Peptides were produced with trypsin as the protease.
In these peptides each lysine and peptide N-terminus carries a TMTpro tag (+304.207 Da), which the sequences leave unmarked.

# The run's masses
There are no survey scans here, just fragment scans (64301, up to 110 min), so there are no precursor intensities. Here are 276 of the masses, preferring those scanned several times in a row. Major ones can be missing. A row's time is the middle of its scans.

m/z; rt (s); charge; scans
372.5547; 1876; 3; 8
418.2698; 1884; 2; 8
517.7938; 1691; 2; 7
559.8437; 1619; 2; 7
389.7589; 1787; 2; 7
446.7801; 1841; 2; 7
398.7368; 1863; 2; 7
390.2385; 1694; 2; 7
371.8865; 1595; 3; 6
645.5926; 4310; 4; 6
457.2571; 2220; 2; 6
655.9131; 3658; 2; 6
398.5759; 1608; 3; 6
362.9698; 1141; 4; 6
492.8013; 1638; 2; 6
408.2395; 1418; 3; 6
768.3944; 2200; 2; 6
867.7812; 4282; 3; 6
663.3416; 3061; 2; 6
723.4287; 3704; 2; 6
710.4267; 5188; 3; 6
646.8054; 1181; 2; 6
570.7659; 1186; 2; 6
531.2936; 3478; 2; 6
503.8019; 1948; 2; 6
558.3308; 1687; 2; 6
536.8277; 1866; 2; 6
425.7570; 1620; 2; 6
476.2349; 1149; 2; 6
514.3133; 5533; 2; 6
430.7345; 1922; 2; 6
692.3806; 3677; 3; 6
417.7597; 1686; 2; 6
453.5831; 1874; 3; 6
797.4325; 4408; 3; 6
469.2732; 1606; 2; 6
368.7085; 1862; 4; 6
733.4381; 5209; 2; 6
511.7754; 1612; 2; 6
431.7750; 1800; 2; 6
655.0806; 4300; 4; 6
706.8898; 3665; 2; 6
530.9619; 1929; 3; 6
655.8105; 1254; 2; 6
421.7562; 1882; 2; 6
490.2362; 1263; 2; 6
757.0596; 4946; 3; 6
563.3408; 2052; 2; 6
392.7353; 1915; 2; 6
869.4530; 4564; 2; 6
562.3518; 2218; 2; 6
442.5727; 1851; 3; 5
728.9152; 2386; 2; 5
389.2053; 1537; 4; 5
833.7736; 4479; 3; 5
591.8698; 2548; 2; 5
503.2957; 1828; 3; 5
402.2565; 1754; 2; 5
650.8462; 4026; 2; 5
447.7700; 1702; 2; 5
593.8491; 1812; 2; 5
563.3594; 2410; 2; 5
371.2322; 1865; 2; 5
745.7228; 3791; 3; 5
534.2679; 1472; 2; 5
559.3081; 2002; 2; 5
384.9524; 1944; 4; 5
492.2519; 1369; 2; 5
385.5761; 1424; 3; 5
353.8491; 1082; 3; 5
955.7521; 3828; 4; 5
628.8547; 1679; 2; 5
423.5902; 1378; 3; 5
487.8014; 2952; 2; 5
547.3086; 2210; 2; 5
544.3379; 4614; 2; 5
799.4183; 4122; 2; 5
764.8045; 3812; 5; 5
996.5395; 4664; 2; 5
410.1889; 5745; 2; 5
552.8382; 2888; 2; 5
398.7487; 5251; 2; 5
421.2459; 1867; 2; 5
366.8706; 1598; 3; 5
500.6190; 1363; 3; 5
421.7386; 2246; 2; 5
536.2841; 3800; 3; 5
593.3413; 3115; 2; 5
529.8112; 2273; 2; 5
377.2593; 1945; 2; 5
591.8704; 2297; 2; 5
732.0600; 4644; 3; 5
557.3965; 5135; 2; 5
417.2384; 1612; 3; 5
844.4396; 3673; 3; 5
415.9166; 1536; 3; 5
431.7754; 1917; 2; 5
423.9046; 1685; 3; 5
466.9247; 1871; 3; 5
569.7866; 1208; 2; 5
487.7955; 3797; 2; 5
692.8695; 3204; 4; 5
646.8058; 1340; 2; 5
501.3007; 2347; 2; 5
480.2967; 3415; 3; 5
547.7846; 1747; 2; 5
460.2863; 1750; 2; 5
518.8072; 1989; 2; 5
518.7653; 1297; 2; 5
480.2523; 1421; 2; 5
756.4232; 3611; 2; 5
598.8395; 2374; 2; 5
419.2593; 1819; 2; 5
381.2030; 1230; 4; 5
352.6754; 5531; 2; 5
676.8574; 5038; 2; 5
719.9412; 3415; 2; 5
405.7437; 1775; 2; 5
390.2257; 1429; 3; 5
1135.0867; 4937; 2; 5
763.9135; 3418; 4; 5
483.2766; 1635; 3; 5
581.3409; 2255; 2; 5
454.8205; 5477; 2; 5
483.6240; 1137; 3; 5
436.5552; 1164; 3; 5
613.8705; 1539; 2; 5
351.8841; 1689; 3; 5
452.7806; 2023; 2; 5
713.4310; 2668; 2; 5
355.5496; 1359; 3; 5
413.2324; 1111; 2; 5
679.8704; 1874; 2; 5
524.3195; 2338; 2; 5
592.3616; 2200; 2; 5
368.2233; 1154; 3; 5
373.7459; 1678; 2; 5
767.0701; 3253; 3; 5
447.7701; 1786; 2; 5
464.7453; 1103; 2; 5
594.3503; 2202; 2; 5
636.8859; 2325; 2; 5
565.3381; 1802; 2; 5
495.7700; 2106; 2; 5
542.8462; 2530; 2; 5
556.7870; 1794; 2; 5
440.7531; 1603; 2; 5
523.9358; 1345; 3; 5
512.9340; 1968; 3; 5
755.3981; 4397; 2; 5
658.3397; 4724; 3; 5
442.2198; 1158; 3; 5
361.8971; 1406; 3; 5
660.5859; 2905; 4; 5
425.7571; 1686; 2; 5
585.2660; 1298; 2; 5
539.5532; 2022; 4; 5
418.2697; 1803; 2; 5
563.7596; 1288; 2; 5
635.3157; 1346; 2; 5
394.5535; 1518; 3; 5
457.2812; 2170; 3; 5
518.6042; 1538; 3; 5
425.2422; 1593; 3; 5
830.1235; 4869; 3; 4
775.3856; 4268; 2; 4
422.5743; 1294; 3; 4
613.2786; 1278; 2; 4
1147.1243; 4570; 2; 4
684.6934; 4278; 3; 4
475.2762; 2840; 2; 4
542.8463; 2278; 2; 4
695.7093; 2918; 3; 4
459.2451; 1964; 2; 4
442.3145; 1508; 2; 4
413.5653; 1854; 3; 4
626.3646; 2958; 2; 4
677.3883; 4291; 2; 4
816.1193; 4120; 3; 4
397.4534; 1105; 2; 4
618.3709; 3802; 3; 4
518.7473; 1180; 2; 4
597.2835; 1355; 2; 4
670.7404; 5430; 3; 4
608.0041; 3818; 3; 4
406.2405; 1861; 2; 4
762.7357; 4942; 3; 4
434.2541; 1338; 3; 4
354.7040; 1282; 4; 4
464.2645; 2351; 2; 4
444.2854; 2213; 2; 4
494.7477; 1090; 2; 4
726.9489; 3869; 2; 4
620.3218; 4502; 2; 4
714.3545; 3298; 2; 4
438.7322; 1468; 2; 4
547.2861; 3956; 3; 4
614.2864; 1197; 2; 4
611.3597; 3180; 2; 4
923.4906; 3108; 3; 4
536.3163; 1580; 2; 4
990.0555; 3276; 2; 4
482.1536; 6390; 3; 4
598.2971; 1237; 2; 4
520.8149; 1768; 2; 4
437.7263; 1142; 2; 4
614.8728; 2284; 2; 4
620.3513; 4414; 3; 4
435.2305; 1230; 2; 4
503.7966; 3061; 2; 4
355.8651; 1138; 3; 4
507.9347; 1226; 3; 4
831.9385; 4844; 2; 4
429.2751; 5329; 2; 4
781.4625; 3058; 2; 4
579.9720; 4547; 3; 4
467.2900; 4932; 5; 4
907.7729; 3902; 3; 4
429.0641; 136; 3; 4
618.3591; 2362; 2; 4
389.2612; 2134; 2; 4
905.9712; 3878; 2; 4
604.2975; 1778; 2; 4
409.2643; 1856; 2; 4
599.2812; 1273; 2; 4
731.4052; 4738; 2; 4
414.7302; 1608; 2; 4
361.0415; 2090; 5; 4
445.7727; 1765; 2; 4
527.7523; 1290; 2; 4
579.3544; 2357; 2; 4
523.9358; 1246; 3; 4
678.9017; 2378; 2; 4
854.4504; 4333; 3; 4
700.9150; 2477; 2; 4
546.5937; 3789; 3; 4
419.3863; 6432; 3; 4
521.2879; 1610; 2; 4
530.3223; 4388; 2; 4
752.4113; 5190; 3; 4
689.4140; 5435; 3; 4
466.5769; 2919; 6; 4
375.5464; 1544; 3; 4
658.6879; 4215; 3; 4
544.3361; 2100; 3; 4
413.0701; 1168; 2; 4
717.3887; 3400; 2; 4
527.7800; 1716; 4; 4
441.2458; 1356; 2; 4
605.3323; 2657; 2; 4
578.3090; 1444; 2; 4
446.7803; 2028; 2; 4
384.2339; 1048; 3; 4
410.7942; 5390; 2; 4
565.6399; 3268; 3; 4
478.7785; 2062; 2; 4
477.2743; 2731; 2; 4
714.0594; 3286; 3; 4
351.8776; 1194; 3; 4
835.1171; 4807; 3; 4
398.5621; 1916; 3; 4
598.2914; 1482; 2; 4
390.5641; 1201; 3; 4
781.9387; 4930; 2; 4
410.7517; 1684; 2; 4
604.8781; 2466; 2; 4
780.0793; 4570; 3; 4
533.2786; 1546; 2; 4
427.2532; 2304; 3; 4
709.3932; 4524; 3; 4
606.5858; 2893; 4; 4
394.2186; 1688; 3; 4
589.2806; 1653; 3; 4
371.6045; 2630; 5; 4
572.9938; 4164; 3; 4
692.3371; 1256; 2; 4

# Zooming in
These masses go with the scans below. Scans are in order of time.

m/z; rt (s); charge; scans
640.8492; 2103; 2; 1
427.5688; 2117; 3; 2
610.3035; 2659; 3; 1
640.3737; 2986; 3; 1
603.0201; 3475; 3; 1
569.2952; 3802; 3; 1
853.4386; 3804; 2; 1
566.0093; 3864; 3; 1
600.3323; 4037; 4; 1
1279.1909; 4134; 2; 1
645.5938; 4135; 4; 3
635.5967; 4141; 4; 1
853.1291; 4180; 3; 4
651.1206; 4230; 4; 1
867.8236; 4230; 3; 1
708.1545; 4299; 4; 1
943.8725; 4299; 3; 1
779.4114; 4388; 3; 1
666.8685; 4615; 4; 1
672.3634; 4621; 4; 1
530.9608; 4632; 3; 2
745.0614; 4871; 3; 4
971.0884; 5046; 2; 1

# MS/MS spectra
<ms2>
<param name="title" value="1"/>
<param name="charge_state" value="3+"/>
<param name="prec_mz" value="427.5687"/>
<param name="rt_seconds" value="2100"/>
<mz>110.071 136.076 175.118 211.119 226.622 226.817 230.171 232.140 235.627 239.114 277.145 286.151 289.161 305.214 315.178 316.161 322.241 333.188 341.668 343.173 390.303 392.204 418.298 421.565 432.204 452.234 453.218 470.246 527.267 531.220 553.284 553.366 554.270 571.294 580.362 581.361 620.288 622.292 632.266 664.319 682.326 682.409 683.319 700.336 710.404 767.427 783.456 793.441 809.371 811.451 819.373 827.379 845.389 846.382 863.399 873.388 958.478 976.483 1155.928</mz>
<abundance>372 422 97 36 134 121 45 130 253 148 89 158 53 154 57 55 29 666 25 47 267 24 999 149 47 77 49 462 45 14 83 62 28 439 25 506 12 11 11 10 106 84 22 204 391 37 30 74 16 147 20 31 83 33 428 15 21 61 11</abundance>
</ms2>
Suggested sequence: IYETHTGR
Probability: 0.99
Ion assignments:
110.071,H immonium
136.076,Y immonium
175.118,y1
211.119,int. TH-CO
226.622,y4-H2O^2
232.140,y2
235.627,y4^2
239.114,int. TH
277.145,y5-H2O^2
286.151,y5^2
305.214,cleaved tag
315.178,y3-H2O
316.161,y3-NH3
333.188,y3
341.668,y6-H2O^2
390.303,a1
418.298,b1
421.565,precursor-H2O^3
432.204,y7^2
452.234,y4-H2O
453.218,y4-NH3
470.246,y4
531.220,int. YETH
553.284,y5-H2O
553.366,a2
554.270,y5-NH3
571.294,y5
581.361,b2
682.326,y6-H2O
682.409,a3
700.336,y6
710.404,b3
783.456,a4
793.441,b4-H2O
811.451,b4
845.389,y7-H2O
863.399,y7

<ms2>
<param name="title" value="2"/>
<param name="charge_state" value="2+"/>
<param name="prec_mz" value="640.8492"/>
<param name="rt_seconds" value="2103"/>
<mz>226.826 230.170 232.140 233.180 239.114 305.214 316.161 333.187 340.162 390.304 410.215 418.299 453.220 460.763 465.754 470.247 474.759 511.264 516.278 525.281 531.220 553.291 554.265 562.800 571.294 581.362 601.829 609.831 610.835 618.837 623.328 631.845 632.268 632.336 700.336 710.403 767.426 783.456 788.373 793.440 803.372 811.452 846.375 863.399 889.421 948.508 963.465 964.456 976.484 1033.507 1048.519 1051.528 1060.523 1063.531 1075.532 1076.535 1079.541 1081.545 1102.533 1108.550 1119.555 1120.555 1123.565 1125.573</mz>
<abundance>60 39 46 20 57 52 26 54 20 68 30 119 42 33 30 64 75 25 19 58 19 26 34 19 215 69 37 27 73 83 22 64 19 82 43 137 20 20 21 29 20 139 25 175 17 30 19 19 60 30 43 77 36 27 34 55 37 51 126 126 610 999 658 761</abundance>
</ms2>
The same neutral mass as scan 1, in a different charge state and at about the same time. The peaks in common include that scan's b3, b4, y2, y3, y4, y5, y6 and y7.
Suggested sequence: IYETHTGR
Probability: 0.99
Ion assignments:
232.140,y2
305.214,cleaved tag
316.161,y3-NH3
333.187,y3
340.162,int. THT
390.304,a1
418.299,b1
453.220,y4-NH3
465.754,b5-H2O^2
470.247,y4
474.759,b5^2
516.278,b6-H2O^2
525.281,b6^2
531.220,int. YETH
554.265,y5-NH3
571.294,y5
581.362,b2
631.845,precursor-H2O^2
632.336,precursor-NH3^2
700.336,y6
710.403,b3
783.456,a4
793.440,b4-H2O
811.452,b4
846.375,y7-NH3
863.399,y7
948.508,b5

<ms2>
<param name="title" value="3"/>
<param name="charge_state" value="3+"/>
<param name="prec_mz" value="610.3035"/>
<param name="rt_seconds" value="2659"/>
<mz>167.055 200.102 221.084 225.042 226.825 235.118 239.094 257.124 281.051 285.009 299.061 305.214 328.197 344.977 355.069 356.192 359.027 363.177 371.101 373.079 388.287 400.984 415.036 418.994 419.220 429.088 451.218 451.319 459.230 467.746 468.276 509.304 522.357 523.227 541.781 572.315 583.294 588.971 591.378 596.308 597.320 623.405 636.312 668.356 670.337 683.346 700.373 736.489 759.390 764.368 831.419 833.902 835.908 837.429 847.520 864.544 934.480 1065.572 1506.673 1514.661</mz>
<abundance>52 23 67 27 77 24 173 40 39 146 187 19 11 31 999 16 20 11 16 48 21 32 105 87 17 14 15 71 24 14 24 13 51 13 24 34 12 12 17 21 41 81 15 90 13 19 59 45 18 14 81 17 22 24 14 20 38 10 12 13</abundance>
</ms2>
Suggested sequence: YEAYPHQLSGGM(ox)R
Probability: 0.90
Ion assignments:
305.214,cleaved tag
419.220,y8-CH4SO^2
451.218,y8^2
459.230,y5-CH4SO
468.276,b1
523.227,y5
572.315,y6-CH4SO
588.971,precursor-CH4SO^3
597.320,b2
636.312,y6
668.356,b3
700.373,y7-CH4SO
764.368,y7
831.419,b4
837.429,y8-CH4SO
934.480,y9-CH4SO

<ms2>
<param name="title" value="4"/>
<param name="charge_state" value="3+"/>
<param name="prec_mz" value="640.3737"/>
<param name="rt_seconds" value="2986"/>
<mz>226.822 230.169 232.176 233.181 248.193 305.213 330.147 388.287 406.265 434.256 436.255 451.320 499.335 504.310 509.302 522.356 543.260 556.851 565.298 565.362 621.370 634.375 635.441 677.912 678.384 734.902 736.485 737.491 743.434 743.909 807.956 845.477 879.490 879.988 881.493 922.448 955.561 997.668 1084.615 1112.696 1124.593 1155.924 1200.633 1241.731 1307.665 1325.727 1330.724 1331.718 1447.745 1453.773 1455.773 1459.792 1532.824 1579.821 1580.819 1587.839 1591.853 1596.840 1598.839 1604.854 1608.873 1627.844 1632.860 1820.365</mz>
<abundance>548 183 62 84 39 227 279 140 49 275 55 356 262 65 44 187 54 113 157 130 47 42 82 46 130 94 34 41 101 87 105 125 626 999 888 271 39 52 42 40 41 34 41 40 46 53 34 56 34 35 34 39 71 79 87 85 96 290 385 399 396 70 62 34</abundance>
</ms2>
Suggested sequence: EMIEDKNK
Probability: 0.99
Ion assignments:
305.213,cleaved tag
406.265,a1
434.256,b1
451.320,y1
499.335,y3^2
556.851,y4^2
565.298,b2
565.362,y2
621.370,y5^2
634.375,precursor-H2O^3
677.912,y6^2
678.384,b3
734.902,b7^2
743.434,y7^2
922.448,b5
997.668,y3
1112.696,y4
1241.731,y5

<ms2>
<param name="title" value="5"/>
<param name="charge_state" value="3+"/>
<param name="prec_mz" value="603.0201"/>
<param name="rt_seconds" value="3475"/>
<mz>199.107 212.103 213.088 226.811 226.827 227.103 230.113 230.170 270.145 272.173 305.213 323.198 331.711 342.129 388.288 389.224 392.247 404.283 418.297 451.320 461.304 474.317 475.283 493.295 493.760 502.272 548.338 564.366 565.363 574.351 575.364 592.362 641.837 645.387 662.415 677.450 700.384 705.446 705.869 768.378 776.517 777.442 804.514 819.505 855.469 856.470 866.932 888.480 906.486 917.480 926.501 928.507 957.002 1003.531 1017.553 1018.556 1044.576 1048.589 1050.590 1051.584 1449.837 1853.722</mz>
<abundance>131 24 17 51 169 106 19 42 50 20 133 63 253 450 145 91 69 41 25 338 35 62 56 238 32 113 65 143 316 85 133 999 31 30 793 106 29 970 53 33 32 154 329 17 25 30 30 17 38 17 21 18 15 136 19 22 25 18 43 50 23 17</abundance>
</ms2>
Suggested sequence: STVIVPEDPNK
Probability: 0.99
Ion assignments:
199.107,int. PE-CO
212.103,int. PN
213.088,int. DP
227.103,int. PE
305.213,cleaved tag
323.198,y3-NH3^2
331.711,y3^2
342.129,int. PED
389.224,y4^2
392.247,b1
451.320,y1
475.283,b2-H2O
493.295,b2
493.760,y6-NH3^2
502.272,y6^2
548.338,y2-NH3
564.366,a3
565.363,y2
574.351,b3-H2O
592.362,b3
645.387,y3-NH3
662.415,y3
677.450,a4
705.446,b4
776.517,a5
777.442,y4
804.514,b5
888.480,y5-H2O
906.486,y5
1003.531,y6

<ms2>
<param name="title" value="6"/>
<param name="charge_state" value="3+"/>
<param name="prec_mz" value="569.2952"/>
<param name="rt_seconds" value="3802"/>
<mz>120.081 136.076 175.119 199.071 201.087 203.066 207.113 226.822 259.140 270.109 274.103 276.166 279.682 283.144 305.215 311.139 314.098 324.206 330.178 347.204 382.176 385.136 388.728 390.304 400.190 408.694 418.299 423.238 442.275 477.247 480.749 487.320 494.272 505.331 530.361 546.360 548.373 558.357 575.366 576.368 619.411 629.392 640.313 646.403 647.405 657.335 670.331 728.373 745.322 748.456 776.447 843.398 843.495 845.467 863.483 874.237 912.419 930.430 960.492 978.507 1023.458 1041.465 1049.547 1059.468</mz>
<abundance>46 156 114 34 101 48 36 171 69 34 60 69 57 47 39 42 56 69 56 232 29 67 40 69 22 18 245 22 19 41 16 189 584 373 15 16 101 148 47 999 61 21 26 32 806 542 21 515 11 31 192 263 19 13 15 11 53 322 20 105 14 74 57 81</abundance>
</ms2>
Suggested sequence: ISAAESDAYFATR
Probability: 0.99
Ion assignments:
120.081,F immonium
136.076,Y immonium
175.119,y1
201.087,int. AE
203.066,int. SD
259.140,y2-NH3
274.103,int. SDA
276.166,y2
283.144,int. YF-CO
305.215,cleaved tag
311.139,int. YF
330.178,y3-NH3
347.204,y3
382.176,int. AYF
390.304,a1
418.299,b1
477.247,y4-NH3
487.320,b2-H2O
494.272,y4
505.331,b2
548.373,a3
558.357,b3-H2O
576.368,b3
619.411,a4
629.392,b4-H2O
640.313,y5-NH3
647.405,b4
657.335,y5
728.373,y6
748.456,a5
776.447,b5
843.398,y7
845.467,b6-H2O
863.483,b6
912.419,y8-H2O
930.430,y8
960.492,b7-H2O
978.507,b7
1041.465,y9-H2O
1049.547,b8
1059.468,y9

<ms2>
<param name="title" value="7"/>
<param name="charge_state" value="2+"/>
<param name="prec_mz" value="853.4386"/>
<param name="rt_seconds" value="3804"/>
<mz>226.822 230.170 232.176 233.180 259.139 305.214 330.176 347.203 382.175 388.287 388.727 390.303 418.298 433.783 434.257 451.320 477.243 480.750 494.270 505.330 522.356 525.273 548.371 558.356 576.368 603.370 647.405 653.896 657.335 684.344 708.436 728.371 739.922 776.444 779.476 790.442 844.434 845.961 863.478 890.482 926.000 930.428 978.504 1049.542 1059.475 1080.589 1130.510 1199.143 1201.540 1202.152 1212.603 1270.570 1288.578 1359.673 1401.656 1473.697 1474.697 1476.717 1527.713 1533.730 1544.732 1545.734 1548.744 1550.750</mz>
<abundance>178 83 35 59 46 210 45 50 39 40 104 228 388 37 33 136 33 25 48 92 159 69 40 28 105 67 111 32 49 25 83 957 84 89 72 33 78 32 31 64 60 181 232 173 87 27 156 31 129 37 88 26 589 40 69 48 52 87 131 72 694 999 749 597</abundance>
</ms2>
Same neutral mass as scan 6, in a different charge state and at about the same time. The peaks in common include scan 6's b7, b8, y3, y4, y5, y6, y8 and y9.
Suggested sequence: ISAAESDAYFATR
Probability: 0.99
Ion assignments:
259.139,y2-NH3
305.214,cleaved tag
330.176,y3-NH3
347.203,y3
382.175,int. AYF
390.303,a1
418.298,b1
477.243,y4-NH3
494.270,y4
505.330,b2
548.371,a3
558.356,b3-H2O
576.368,b3
647.405,b4
657.335,y5
728.371,y6
776.444,b5
844.434,precursor-H2O^2
863.478,b6
930.428,y8
978.504,b7
1049.542,b8
1059.475,y9
1130.510,y10
1201.540,y11
1212.603,b9
1270.570,y12-H2O
1288.578,y12
1359.673,b10

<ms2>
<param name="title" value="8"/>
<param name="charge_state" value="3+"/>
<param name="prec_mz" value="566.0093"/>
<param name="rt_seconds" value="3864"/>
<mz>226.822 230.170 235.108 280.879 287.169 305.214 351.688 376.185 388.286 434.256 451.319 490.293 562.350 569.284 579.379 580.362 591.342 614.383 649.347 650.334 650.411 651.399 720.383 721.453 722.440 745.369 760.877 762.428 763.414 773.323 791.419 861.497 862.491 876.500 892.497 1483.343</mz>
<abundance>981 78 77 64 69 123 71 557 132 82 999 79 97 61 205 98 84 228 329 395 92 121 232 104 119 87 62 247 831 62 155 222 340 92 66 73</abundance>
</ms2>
Suggested sequence: Q(deam)TDIVLAAQK
Probability: 0.95
Ion assignments:
305.214,cleaved tag
434.256,b1
451.319,y1
562.350,y2-NH3
579.379,y2
650.334,b3
650.411,y3
721.453,y4
763.414,b4
862.491,b5

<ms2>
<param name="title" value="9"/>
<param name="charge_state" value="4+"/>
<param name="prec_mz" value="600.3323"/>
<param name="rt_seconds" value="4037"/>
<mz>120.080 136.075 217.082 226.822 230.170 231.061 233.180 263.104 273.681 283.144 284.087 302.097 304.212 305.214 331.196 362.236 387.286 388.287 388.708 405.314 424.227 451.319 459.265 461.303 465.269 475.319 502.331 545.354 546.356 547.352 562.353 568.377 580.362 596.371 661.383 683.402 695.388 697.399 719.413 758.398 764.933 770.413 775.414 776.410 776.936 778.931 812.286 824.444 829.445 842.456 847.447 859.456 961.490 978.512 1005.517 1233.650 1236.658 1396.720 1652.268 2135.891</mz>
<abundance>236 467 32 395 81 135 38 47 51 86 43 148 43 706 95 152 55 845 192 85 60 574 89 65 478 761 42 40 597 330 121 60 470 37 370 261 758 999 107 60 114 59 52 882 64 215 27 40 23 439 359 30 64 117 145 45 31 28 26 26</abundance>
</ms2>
Suggested sequence: GLADDANKYFDEK
Probability: 0.99
Ion assignments:
120.080,F immonium
136.075,Y immonium
231.061,int. DD
263.104,int. FD
302.097,int. ADD
305.214,cleaved tag
362.236,b1
451.319,y1
475.319,b2
546.356,b3
547.352,int. NK
562.353,y2-H2O
568.377,int. KY-CO
580.362,y2
596.371,int. KY
661.383,b4
695.388,y3
697.399,b8^2
719.413,y6^2
758.398,b5-H2O
770.413,b9-NH3^2
776.410,b5
778.931,b9^2
824.444,y4-H2O
842.456,y4
847.447,b6
961.490,b7
1005.517,y5

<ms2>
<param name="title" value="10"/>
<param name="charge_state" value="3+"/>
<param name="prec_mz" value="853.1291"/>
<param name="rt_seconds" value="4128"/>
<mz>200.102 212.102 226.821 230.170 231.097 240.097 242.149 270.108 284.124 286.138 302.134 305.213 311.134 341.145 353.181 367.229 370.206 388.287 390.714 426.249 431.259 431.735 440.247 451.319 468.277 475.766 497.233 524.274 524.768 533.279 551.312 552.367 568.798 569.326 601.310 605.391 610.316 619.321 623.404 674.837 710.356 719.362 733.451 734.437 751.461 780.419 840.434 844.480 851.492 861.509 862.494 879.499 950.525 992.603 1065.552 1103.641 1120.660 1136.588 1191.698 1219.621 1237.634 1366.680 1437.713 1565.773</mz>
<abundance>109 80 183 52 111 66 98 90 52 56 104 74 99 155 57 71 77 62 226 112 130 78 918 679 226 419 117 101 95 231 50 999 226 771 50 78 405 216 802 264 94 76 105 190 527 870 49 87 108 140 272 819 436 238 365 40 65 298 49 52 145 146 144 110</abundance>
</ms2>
Suggested sequence: YTPNVADATEAQIQQATK
Probability: 0.99
Ion assignments:
200.102,int. AQ
212.102,int. PN
231.097,int. TE
242.149,int. QI
284.124,int. ATE-H2O
286.138,int. VAD
302.134,int. ATE
305.213,cleaved tag
367.229,y4-H2O^2
370.206,int. QIQ
431.259,y5-H2O^2
451.319,y1
468.277,b1
497.233,int. PNVAD
551.312,b2-H2O
552.367,y2
569.326,b2
605.391,y3-H2O
623.404,y3
733.451,y4-H2O
734.437,y4-NH3
751.461,y4
780.419,b4
861.509,y5-H2O
862.494,y5-NH3
950.525,b6
992.603,y6
1065.552,b7
1103.641,y7-NH3
1120.660,y7
1136.588,b8
1191.698,y8
1219.621,b9-H2O
1237.634,b9
1366.680,b10
1437.713,b11
1565.773,b12

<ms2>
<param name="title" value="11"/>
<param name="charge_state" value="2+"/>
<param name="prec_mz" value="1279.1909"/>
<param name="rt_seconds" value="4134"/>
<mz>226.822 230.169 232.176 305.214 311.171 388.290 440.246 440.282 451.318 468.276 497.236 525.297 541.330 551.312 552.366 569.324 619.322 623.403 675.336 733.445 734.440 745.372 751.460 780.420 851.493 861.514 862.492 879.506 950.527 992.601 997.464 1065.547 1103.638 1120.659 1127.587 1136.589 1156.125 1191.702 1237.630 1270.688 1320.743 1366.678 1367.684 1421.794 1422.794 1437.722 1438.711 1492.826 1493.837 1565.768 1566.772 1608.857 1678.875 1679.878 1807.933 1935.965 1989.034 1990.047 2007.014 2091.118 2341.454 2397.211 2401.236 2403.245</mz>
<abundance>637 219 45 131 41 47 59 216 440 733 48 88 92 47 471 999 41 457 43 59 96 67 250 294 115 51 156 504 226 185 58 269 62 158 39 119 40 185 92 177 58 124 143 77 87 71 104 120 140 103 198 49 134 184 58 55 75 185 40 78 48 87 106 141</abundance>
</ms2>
Same neutral mass as scan 10, in a different charge state and at about the same time. The peaks in common include that scan's b12, y1, y2, y3, y4, y6, y7 and y8.
Suggested sequence: YTPNVADATEAQIQQATK
Probability: 0.99
Ion assignments:
305.214,cleaved tag
311.171,int. PNV
440.282,a1
451.318,y1
468.276,b1
497.236,int. PNVAD
541.330,a2
551.312,b2-H2O
552.366,y2
569.324,b2
623.403,y3
733.445,y4-H2O
734.440,y4-NH3
751.460,y4
780.420,b4
861.514,y5-H2O
862.492,y5-NH3
950.527,b6
992.601,y6
1065.547,b7
1103.638,y7-NH3
1120.659,y7
1136.589,b8
1191.702,y8
1237.630,b9
1270.688,precursor-NH3^2
1320.743,y9
1366.678,b10
1367.684,b10 13C
1421.794,y10
1422.794,y10 13C
1437.722,b11
1492.826,y11
1493.837,y11 13C
1565.768,b12
1678.875,b13
1679.878,b13 13C
1989.034,y16

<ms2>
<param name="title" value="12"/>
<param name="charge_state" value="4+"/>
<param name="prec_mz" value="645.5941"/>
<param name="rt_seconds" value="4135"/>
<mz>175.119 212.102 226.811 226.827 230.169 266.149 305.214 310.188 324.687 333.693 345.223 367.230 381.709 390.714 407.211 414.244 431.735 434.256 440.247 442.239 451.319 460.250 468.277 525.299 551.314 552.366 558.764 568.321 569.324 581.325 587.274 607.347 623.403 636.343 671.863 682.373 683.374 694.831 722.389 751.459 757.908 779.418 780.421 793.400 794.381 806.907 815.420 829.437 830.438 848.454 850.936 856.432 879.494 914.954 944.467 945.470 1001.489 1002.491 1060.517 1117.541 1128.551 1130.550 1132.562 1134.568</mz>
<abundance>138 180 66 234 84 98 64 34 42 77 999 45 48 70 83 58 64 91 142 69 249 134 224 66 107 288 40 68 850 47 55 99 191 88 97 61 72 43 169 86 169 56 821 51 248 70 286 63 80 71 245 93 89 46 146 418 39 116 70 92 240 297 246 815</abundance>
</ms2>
Compared with scan 11, the neutral mass is about 21.98 Da heavier. Recurring here: that scan's b1, b2, b4, y1, y2, y3 and y4.
Suggested sequence: YTPNVADATEAQIQQATK + a sodium ion in place of a proton (+21.982 Da) (site open)
Probability: 0.90
Ion assignments:
305.214,cleaved tag
367.230,y4-H2O^2
451.319,y1
468.277,b1
551.314,b2-H2O
552.366,y2
569.324,b2
623.403,y3
671.863,y9^2
722.389,y10^2
751.459,y4
757.908,y11^2
780.421,b4
806.907,y12-NH3^2
815.420,y12^2
850.936,y13^2
879.494,b5

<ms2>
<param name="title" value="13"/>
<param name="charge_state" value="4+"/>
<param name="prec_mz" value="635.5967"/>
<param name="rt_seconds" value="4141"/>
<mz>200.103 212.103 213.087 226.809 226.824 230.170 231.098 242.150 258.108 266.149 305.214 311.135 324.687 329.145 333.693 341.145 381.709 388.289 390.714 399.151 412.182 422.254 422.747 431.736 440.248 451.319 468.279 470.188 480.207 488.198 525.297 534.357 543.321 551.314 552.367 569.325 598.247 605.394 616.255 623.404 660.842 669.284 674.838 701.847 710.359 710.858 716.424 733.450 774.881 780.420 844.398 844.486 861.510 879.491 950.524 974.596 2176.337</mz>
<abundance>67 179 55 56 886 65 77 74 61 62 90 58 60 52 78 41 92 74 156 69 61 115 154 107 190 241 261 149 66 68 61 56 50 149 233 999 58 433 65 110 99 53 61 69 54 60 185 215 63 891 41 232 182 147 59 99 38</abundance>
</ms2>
Suggested sequence: none found

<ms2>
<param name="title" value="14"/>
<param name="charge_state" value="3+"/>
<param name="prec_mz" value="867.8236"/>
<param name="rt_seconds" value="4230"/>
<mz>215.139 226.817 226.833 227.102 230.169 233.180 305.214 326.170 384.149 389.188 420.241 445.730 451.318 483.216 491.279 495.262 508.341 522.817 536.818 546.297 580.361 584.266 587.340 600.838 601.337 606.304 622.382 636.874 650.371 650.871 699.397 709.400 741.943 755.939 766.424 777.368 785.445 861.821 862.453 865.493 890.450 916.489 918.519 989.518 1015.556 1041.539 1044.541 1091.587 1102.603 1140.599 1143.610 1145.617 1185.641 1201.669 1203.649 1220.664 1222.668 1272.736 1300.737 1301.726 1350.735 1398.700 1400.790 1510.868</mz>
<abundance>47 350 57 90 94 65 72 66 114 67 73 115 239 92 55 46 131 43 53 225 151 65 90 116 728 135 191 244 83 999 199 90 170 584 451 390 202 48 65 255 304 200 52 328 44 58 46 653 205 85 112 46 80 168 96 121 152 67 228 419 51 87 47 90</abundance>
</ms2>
Suggested sequence: DGKYEVPLPEVGEEK
Probability: 0.99
Ion assignments:
227.102,int. PE
305.214,cleaved tag
326.170,int. EVP
420.241,b1
451.318,y1
536.818,b4^2
546.297,y7^2
580.361,y2
601.337,b5^2
650.871,b6^2
699.397,b7^2
709.400,y3
755.939,b8^2
766.424,y4
861.821,precursor-H2O^3
865.493,y5
918.519,b11^2
1091.587,y7
1201.669,b5
1272.736,a6
1300.737,b6
1301.726,y9
1400.790,y10
1510.868,b8

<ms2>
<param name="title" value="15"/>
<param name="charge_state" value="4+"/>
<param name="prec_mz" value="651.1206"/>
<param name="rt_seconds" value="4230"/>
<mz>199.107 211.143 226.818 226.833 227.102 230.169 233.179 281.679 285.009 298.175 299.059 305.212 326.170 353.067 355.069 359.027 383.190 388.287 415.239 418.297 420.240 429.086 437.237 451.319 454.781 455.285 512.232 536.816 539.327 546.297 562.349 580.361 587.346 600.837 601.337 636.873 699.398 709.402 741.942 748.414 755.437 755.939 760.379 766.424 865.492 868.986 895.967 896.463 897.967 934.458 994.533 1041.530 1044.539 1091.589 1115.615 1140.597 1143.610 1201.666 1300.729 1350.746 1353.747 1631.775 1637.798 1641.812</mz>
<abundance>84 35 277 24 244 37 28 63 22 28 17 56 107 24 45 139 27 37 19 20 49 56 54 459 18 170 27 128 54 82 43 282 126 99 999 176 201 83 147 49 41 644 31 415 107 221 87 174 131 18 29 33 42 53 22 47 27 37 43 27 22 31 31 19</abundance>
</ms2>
The same neutral mass as scan 14, in a different charge state and at about the same time. Recurring here: scan 14's b8^2, y1, y2, y3, y4, y5, y7 and y7^2.
Suggested sequence: DGKYEVPLPEVGEEK
Probability: 0.99
Ion assignments:
199.107,int. PE-CO
211.143,int. PL
227.102,int. PE
281.679,y2-H2O^2
305.212,cleaved tag
326.170,int. EVP
383.190,int. PEVG
420.240,b1
437.237,int. PLPE
451.319,y1
455.285,b3^2
512.232,int. PEVGE
536.816,b4^2
546.297,y7^2
562.349,y2-H2O
580.361,y2
601.337,b5^2
699.398,b7^2
709.402,y3
748.414,y4-H2O
755.939,b8^2
766.424,y4
865.492,y5
868.986,b10^2
994.533,y6
1091.589,y7
1201.666,b5
1300.729,b6

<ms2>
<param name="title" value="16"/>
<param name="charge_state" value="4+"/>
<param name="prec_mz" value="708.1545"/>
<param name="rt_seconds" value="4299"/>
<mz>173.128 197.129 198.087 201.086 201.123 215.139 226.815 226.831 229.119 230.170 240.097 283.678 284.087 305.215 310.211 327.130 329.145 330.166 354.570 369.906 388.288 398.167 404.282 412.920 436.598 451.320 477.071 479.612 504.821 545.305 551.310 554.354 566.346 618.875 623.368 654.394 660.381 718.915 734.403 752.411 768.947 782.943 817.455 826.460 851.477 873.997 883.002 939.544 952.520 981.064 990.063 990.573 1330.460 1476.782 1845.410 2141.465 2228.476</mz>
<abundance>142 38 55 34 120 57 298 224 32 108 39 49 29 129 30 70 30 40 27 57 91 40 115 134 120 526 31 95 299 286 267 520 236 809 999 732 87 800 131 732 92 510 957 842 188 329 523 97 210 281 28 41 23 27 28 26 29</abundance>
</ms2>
Suggested sequence: VGDKVEAEQSLITVEGDK
Probability: 0.99
Ion assignments:
173.128,int. SL-CO
197.129,int. IT-H2O
201.086,int. EA
201.123,int. SL
215.139,int. IT
229.119,int. VE
283.678,y2^2
305.215,cleaved tag
329.145,int. AEQ
330.166,int. TVE
404.282,b1
451.320,y1
504.821,b4^2
554.354,b5^2
566.346,y2
618.875,b6^2
623.368,y3
654.394,b7^2
718.915,b8^2
734.403,y4-H2O
752.411,y4
782.943,b9^2
817.455,b10-H2O^2
826.460,b10^2
851.477,y5
873.997,b11-H2O^2
883.002,b11^2
939.544,b12^2
952.520,y6
981.064,b13-H2O^2
990.063,b13^2
990.573,b13^2 13C

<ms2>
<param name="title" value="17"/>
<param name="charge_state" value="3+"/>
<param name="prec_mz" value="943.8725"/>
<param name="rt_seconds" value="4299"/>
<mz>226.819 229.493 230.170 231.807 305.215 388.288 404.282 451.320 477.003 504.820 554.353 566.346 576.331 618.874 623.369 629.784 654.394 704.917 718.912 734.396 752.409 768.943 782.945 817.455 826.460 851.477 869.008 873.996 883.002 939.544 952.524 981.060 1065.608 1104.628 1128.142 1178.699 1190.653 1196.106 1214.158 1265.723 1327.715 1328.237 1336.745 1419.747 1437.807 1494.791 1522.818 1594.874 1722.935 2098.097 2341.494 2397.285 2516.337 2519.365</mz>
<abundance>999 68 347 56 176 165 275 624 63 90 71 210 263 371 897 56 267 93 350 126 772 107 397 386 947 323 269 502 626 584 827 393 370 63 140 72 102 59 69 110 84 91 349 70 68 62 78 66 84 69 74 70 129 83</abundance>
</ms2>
Same neutral mass as scan 16, at another charge and at about the same time. Shared peaks include that scan's b11^2, b12^2, y1, y2, y3, y4, y5 and y6.
Suggested sequence: VGDKVEAEQSLITVEGDK
Probability: 0.99
Ion assignments:
305.215,cleaved tag
404.282,b1
451.320,y1
504.820,b4^2
554.353,b5^2
566.346,y2
576.331,b3
618.874,b6^2
623.369,y3
654.394,b7^2
718.912,b8^2
734.396,y4-H2O
752.409,y4
782.945,b9^2
817.455,b10-H2O^2
826.460,b10^2
851.477,y5
873.996,b11-H2O^2
883.002,b11^2
939.544,b12^2
952.524,y6
981.060,b13-H2O^2
1065.608,y7
1178.699,y8
1265.723,y9
1522.818,y11

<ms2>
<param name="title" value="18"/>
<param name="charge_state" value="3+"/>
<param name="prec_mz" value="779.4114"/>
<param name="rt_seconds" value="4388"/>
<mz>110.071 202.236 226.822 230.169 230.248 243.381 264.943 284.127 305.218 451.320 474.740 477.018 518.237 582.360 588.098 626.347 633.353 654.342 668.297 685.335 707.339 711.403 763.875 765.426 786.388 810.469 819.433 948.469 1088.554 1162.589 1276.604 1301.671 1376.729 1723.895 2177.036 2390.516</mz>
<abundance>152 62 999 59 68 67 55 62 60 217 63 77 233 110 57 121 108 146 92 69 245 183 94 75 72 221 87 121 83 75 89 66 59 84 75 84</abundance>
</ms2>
Suggested sequence: AADAWEVDNHLVEMK
Probability: 0.99
Ion assignments:
110.071,H immonium
451.320,y1
582.360,y2
633.353,b4
707.339,b10^2
711.403,y3
763.875,b11^2
810.469,y4
819.433,b5
948.469,b6
1276.604,b9

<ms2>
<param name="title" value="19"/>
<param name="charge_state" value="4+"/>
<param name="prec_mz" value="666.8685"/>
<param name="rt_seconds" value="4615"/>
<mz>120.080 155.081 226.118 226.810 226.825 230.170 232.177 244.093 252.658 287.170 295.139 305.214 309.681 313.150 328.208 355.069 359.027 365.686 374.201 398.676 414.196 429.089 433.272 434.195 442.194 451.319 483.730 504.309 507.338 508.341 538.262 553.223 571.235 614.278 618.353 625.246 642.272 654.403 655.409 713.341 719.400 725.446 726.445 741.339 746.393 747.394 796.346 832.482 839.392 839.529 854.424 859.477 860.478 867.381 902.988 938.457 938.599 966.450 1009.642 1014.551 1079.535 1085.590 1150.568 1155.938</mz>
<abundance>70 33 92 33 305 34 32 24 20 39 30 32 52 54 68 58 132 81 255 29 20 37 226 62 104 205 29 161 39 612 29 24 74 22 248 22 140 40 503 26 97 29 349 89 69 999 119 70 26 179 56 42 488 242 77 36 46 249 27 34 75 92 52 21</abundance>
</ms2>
Suggested sequence: QANELPGAPSQEEAVIAFGK
Probability: 0.99
Ion assignments:
120.080,F immonium
155.081,int. PG
226.118,int. PGA
244.093,int. NE
295.139,int. PSQ-H2O
305.214,cleaved tag
313.150,int. PSQ
328.208,y3^2
433.272,b1
442.194,int. PSQE
451.319,y1
504.309,b2
508.341,y2
538.262,int. PGAPSQ
571.235,int. PSQEE
618.353,b3
642.272,int. PSQEEA
655.409,y3
719.400,a4
726.445,y4
747.394,b4
832.482,a5
839.529,y5
860.478,b5
902.988,y15^2
938.599,y6
1009.642,y7
1014.551,b7
1085.590,b8

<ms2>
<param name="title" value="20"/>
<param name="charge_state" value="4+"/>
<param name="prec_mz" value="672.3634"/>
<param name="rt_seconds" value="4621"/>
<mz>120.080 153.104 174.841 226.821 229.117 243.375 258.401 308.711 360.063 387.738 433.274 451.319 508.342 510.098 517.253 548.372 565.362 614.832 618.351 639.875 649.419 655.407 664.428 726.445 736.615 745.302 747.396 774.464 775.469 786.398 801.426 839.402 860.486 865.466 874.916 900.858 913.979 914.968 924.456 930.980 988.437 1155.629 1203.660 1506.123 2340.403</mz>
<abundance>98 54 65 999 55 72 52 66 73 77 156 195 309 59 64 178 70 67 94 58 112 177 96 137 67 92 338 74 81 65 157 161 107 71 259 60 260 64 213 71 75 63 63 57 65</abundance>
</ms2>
Against scan 19, the neutral mass is about 21.98 Da heavier. Recurring here: that scan's b1, b3, b4, b5, y1, y2, y3 and y4. Moved by the same mass, divided by the ion's charge: that scan's y15^2 to 913.979.
Suggested sequence: QANELPGAPSQEEAVIAFGK and a sodium ion in place of a proton (+21.982 Da), position not fixed by the fragments
Probability: 0.90
Ion assignments:
120.080,F immonium
433.274,b1
451.319,y1
508.342,y2
618.351,b3
655.407,y3
726.445,y4
747.396,b4
801.426,y12^2
860.486,b5
865.466,y14^2
913.979,y15^2

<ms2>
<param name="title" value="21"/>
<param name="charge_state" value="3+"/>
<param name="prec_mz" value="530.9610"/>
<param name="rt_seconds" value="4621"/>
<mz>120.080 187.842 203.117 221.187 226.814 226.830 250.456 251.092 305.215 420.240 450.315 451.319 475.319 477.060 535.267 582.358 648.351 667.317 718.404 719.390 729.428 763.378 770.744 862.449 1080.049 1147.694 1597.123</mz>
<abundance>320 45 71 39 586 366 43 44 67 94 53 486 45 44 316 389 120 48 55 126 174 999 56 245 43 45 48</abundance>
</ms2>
Suggested sequence: N(deam)DIDVFMK
Probability: 0.99
Ion assignments:
120.080,F immonium
305.215,cleaved tag
420.240,b1
451.319,y1
535.267,b2
582.358,y2
648.351,b3
729.428,y3
763.378,b4
862.449,b5

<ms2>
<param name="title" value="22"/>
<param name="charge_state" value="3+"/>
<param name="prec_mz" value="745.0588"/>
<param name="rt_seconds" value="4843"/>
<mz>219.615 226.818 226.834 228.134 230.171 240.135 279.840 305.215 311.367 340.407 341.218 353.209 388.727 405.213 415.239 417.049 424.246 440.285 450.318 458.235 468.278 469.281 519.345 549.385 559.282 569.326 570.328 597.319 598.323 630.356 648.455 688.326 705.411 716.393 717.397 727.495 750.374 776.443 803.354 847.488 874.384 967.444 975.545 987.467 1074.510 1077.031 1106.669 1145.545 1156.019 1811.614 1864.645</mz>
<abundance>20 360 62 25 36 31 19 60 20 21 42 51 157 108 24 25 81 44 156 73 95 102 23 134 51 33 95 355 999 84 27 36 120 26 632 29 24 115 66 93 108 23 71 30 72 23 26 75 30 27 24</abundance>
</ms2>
Suggested sequence: TLADAAQLASLADETPEGR
Probability: 0.99
Ion assignments:
305.215,cleaved tag
458.235,y4
519.345,b2
559.282,y5
688.326,y6
705.411,b4
776.443,b5
803.354,y7
847.488,b6
874.384,y8
975.545,b7
987.467,y9
1074.510,y10
1145.545,y11

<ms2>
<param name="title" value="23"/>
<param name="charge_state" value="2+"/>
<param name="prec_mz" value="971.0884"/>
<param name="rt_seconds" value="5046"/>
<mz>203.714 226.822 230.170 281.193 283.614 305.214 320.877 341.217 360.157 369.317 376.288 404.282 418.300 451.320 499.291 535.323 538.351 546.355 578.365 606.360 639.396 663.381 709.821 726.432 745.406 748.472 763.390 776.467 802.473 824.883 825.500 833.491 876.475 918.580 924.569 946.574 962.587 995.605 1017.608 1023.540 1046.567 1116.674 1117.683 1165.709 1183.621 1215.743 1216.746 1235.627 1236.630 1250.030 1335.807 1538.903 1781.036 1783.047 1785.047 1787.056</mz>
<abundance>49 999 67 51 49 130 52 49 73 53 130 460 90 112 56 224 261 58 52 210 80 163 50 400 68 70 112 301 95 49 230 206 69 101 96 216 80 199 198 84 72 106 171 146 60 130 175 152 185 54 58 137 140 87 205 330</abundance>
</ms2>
Suggested sequence: VMAGLGIAVVSTSK
Probability: 0.99
Ion assignments:
305.214,cleaved tag
341.217,int. GLGI
376.288,a1
404.282,b1
451.320,y1
535.323,b2
538.351,y2
578.365,a3
606.360,b3
639.396,y3
663.381,b4
726.432,y4
748.472,a5
776.467,b5
825.500,y5
833.491,b6
918.580,a7
924.569,y6
946.574,b7
995.605,y7
1017.608,b8
1116.674,b9
1165.709,y9
1215.743,b10
1216.746,b10 13C
1335.807,y11

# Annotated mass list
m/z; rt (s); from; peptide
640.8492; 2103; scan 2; IYETHTGR
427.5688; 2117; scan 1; IYETHTGR
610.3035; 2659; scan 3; YEAYPHQLSGGM(ox)R
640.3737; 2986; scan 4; EMIEDKNK
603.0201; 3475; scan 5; STVIVPEDPNK
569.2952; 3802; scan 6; ISAAESDAYFATR
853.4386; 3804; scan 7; ISAAESDAYFATR
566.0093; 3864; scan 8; Q(deam)TDIVLAAQK
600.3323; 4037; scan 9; GLADDANKYFDEK
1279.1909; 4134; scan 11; YTPNVADATEAQIQQATK
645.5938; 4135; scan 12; YTPNVADATEAQIQQATK, carrying a sodium ion in place of a proton (+21.982 Da) at an undetermined site
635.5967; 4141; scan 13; unknown
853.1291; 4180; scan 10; YTPNVADATEAQIQQATK
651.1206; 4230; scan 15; DGKYEVPLPEVGEEK
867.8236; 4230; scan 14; DGKYEVPLPEVGEEK
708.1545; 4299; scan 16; VGDKVEAEQSLITVEGDK
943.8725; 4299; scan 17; VGDKVEAEQSLITVEGDK
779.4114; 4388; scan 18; AADAWEVDNHLVEMK
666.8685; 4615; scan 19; QANELPGAPSQEEAVIAFGK
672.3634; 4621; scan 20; QANELPGAPSQEEAVIAFGK plus a sodium ion in place of a proton (+21.982 Da), site not determined
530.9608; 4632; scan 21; N(deam)DIDVFMK
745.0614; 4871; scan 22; TLADAAQLASLADETPEGR
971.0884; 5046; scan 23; VMAGLGIAVVSTSK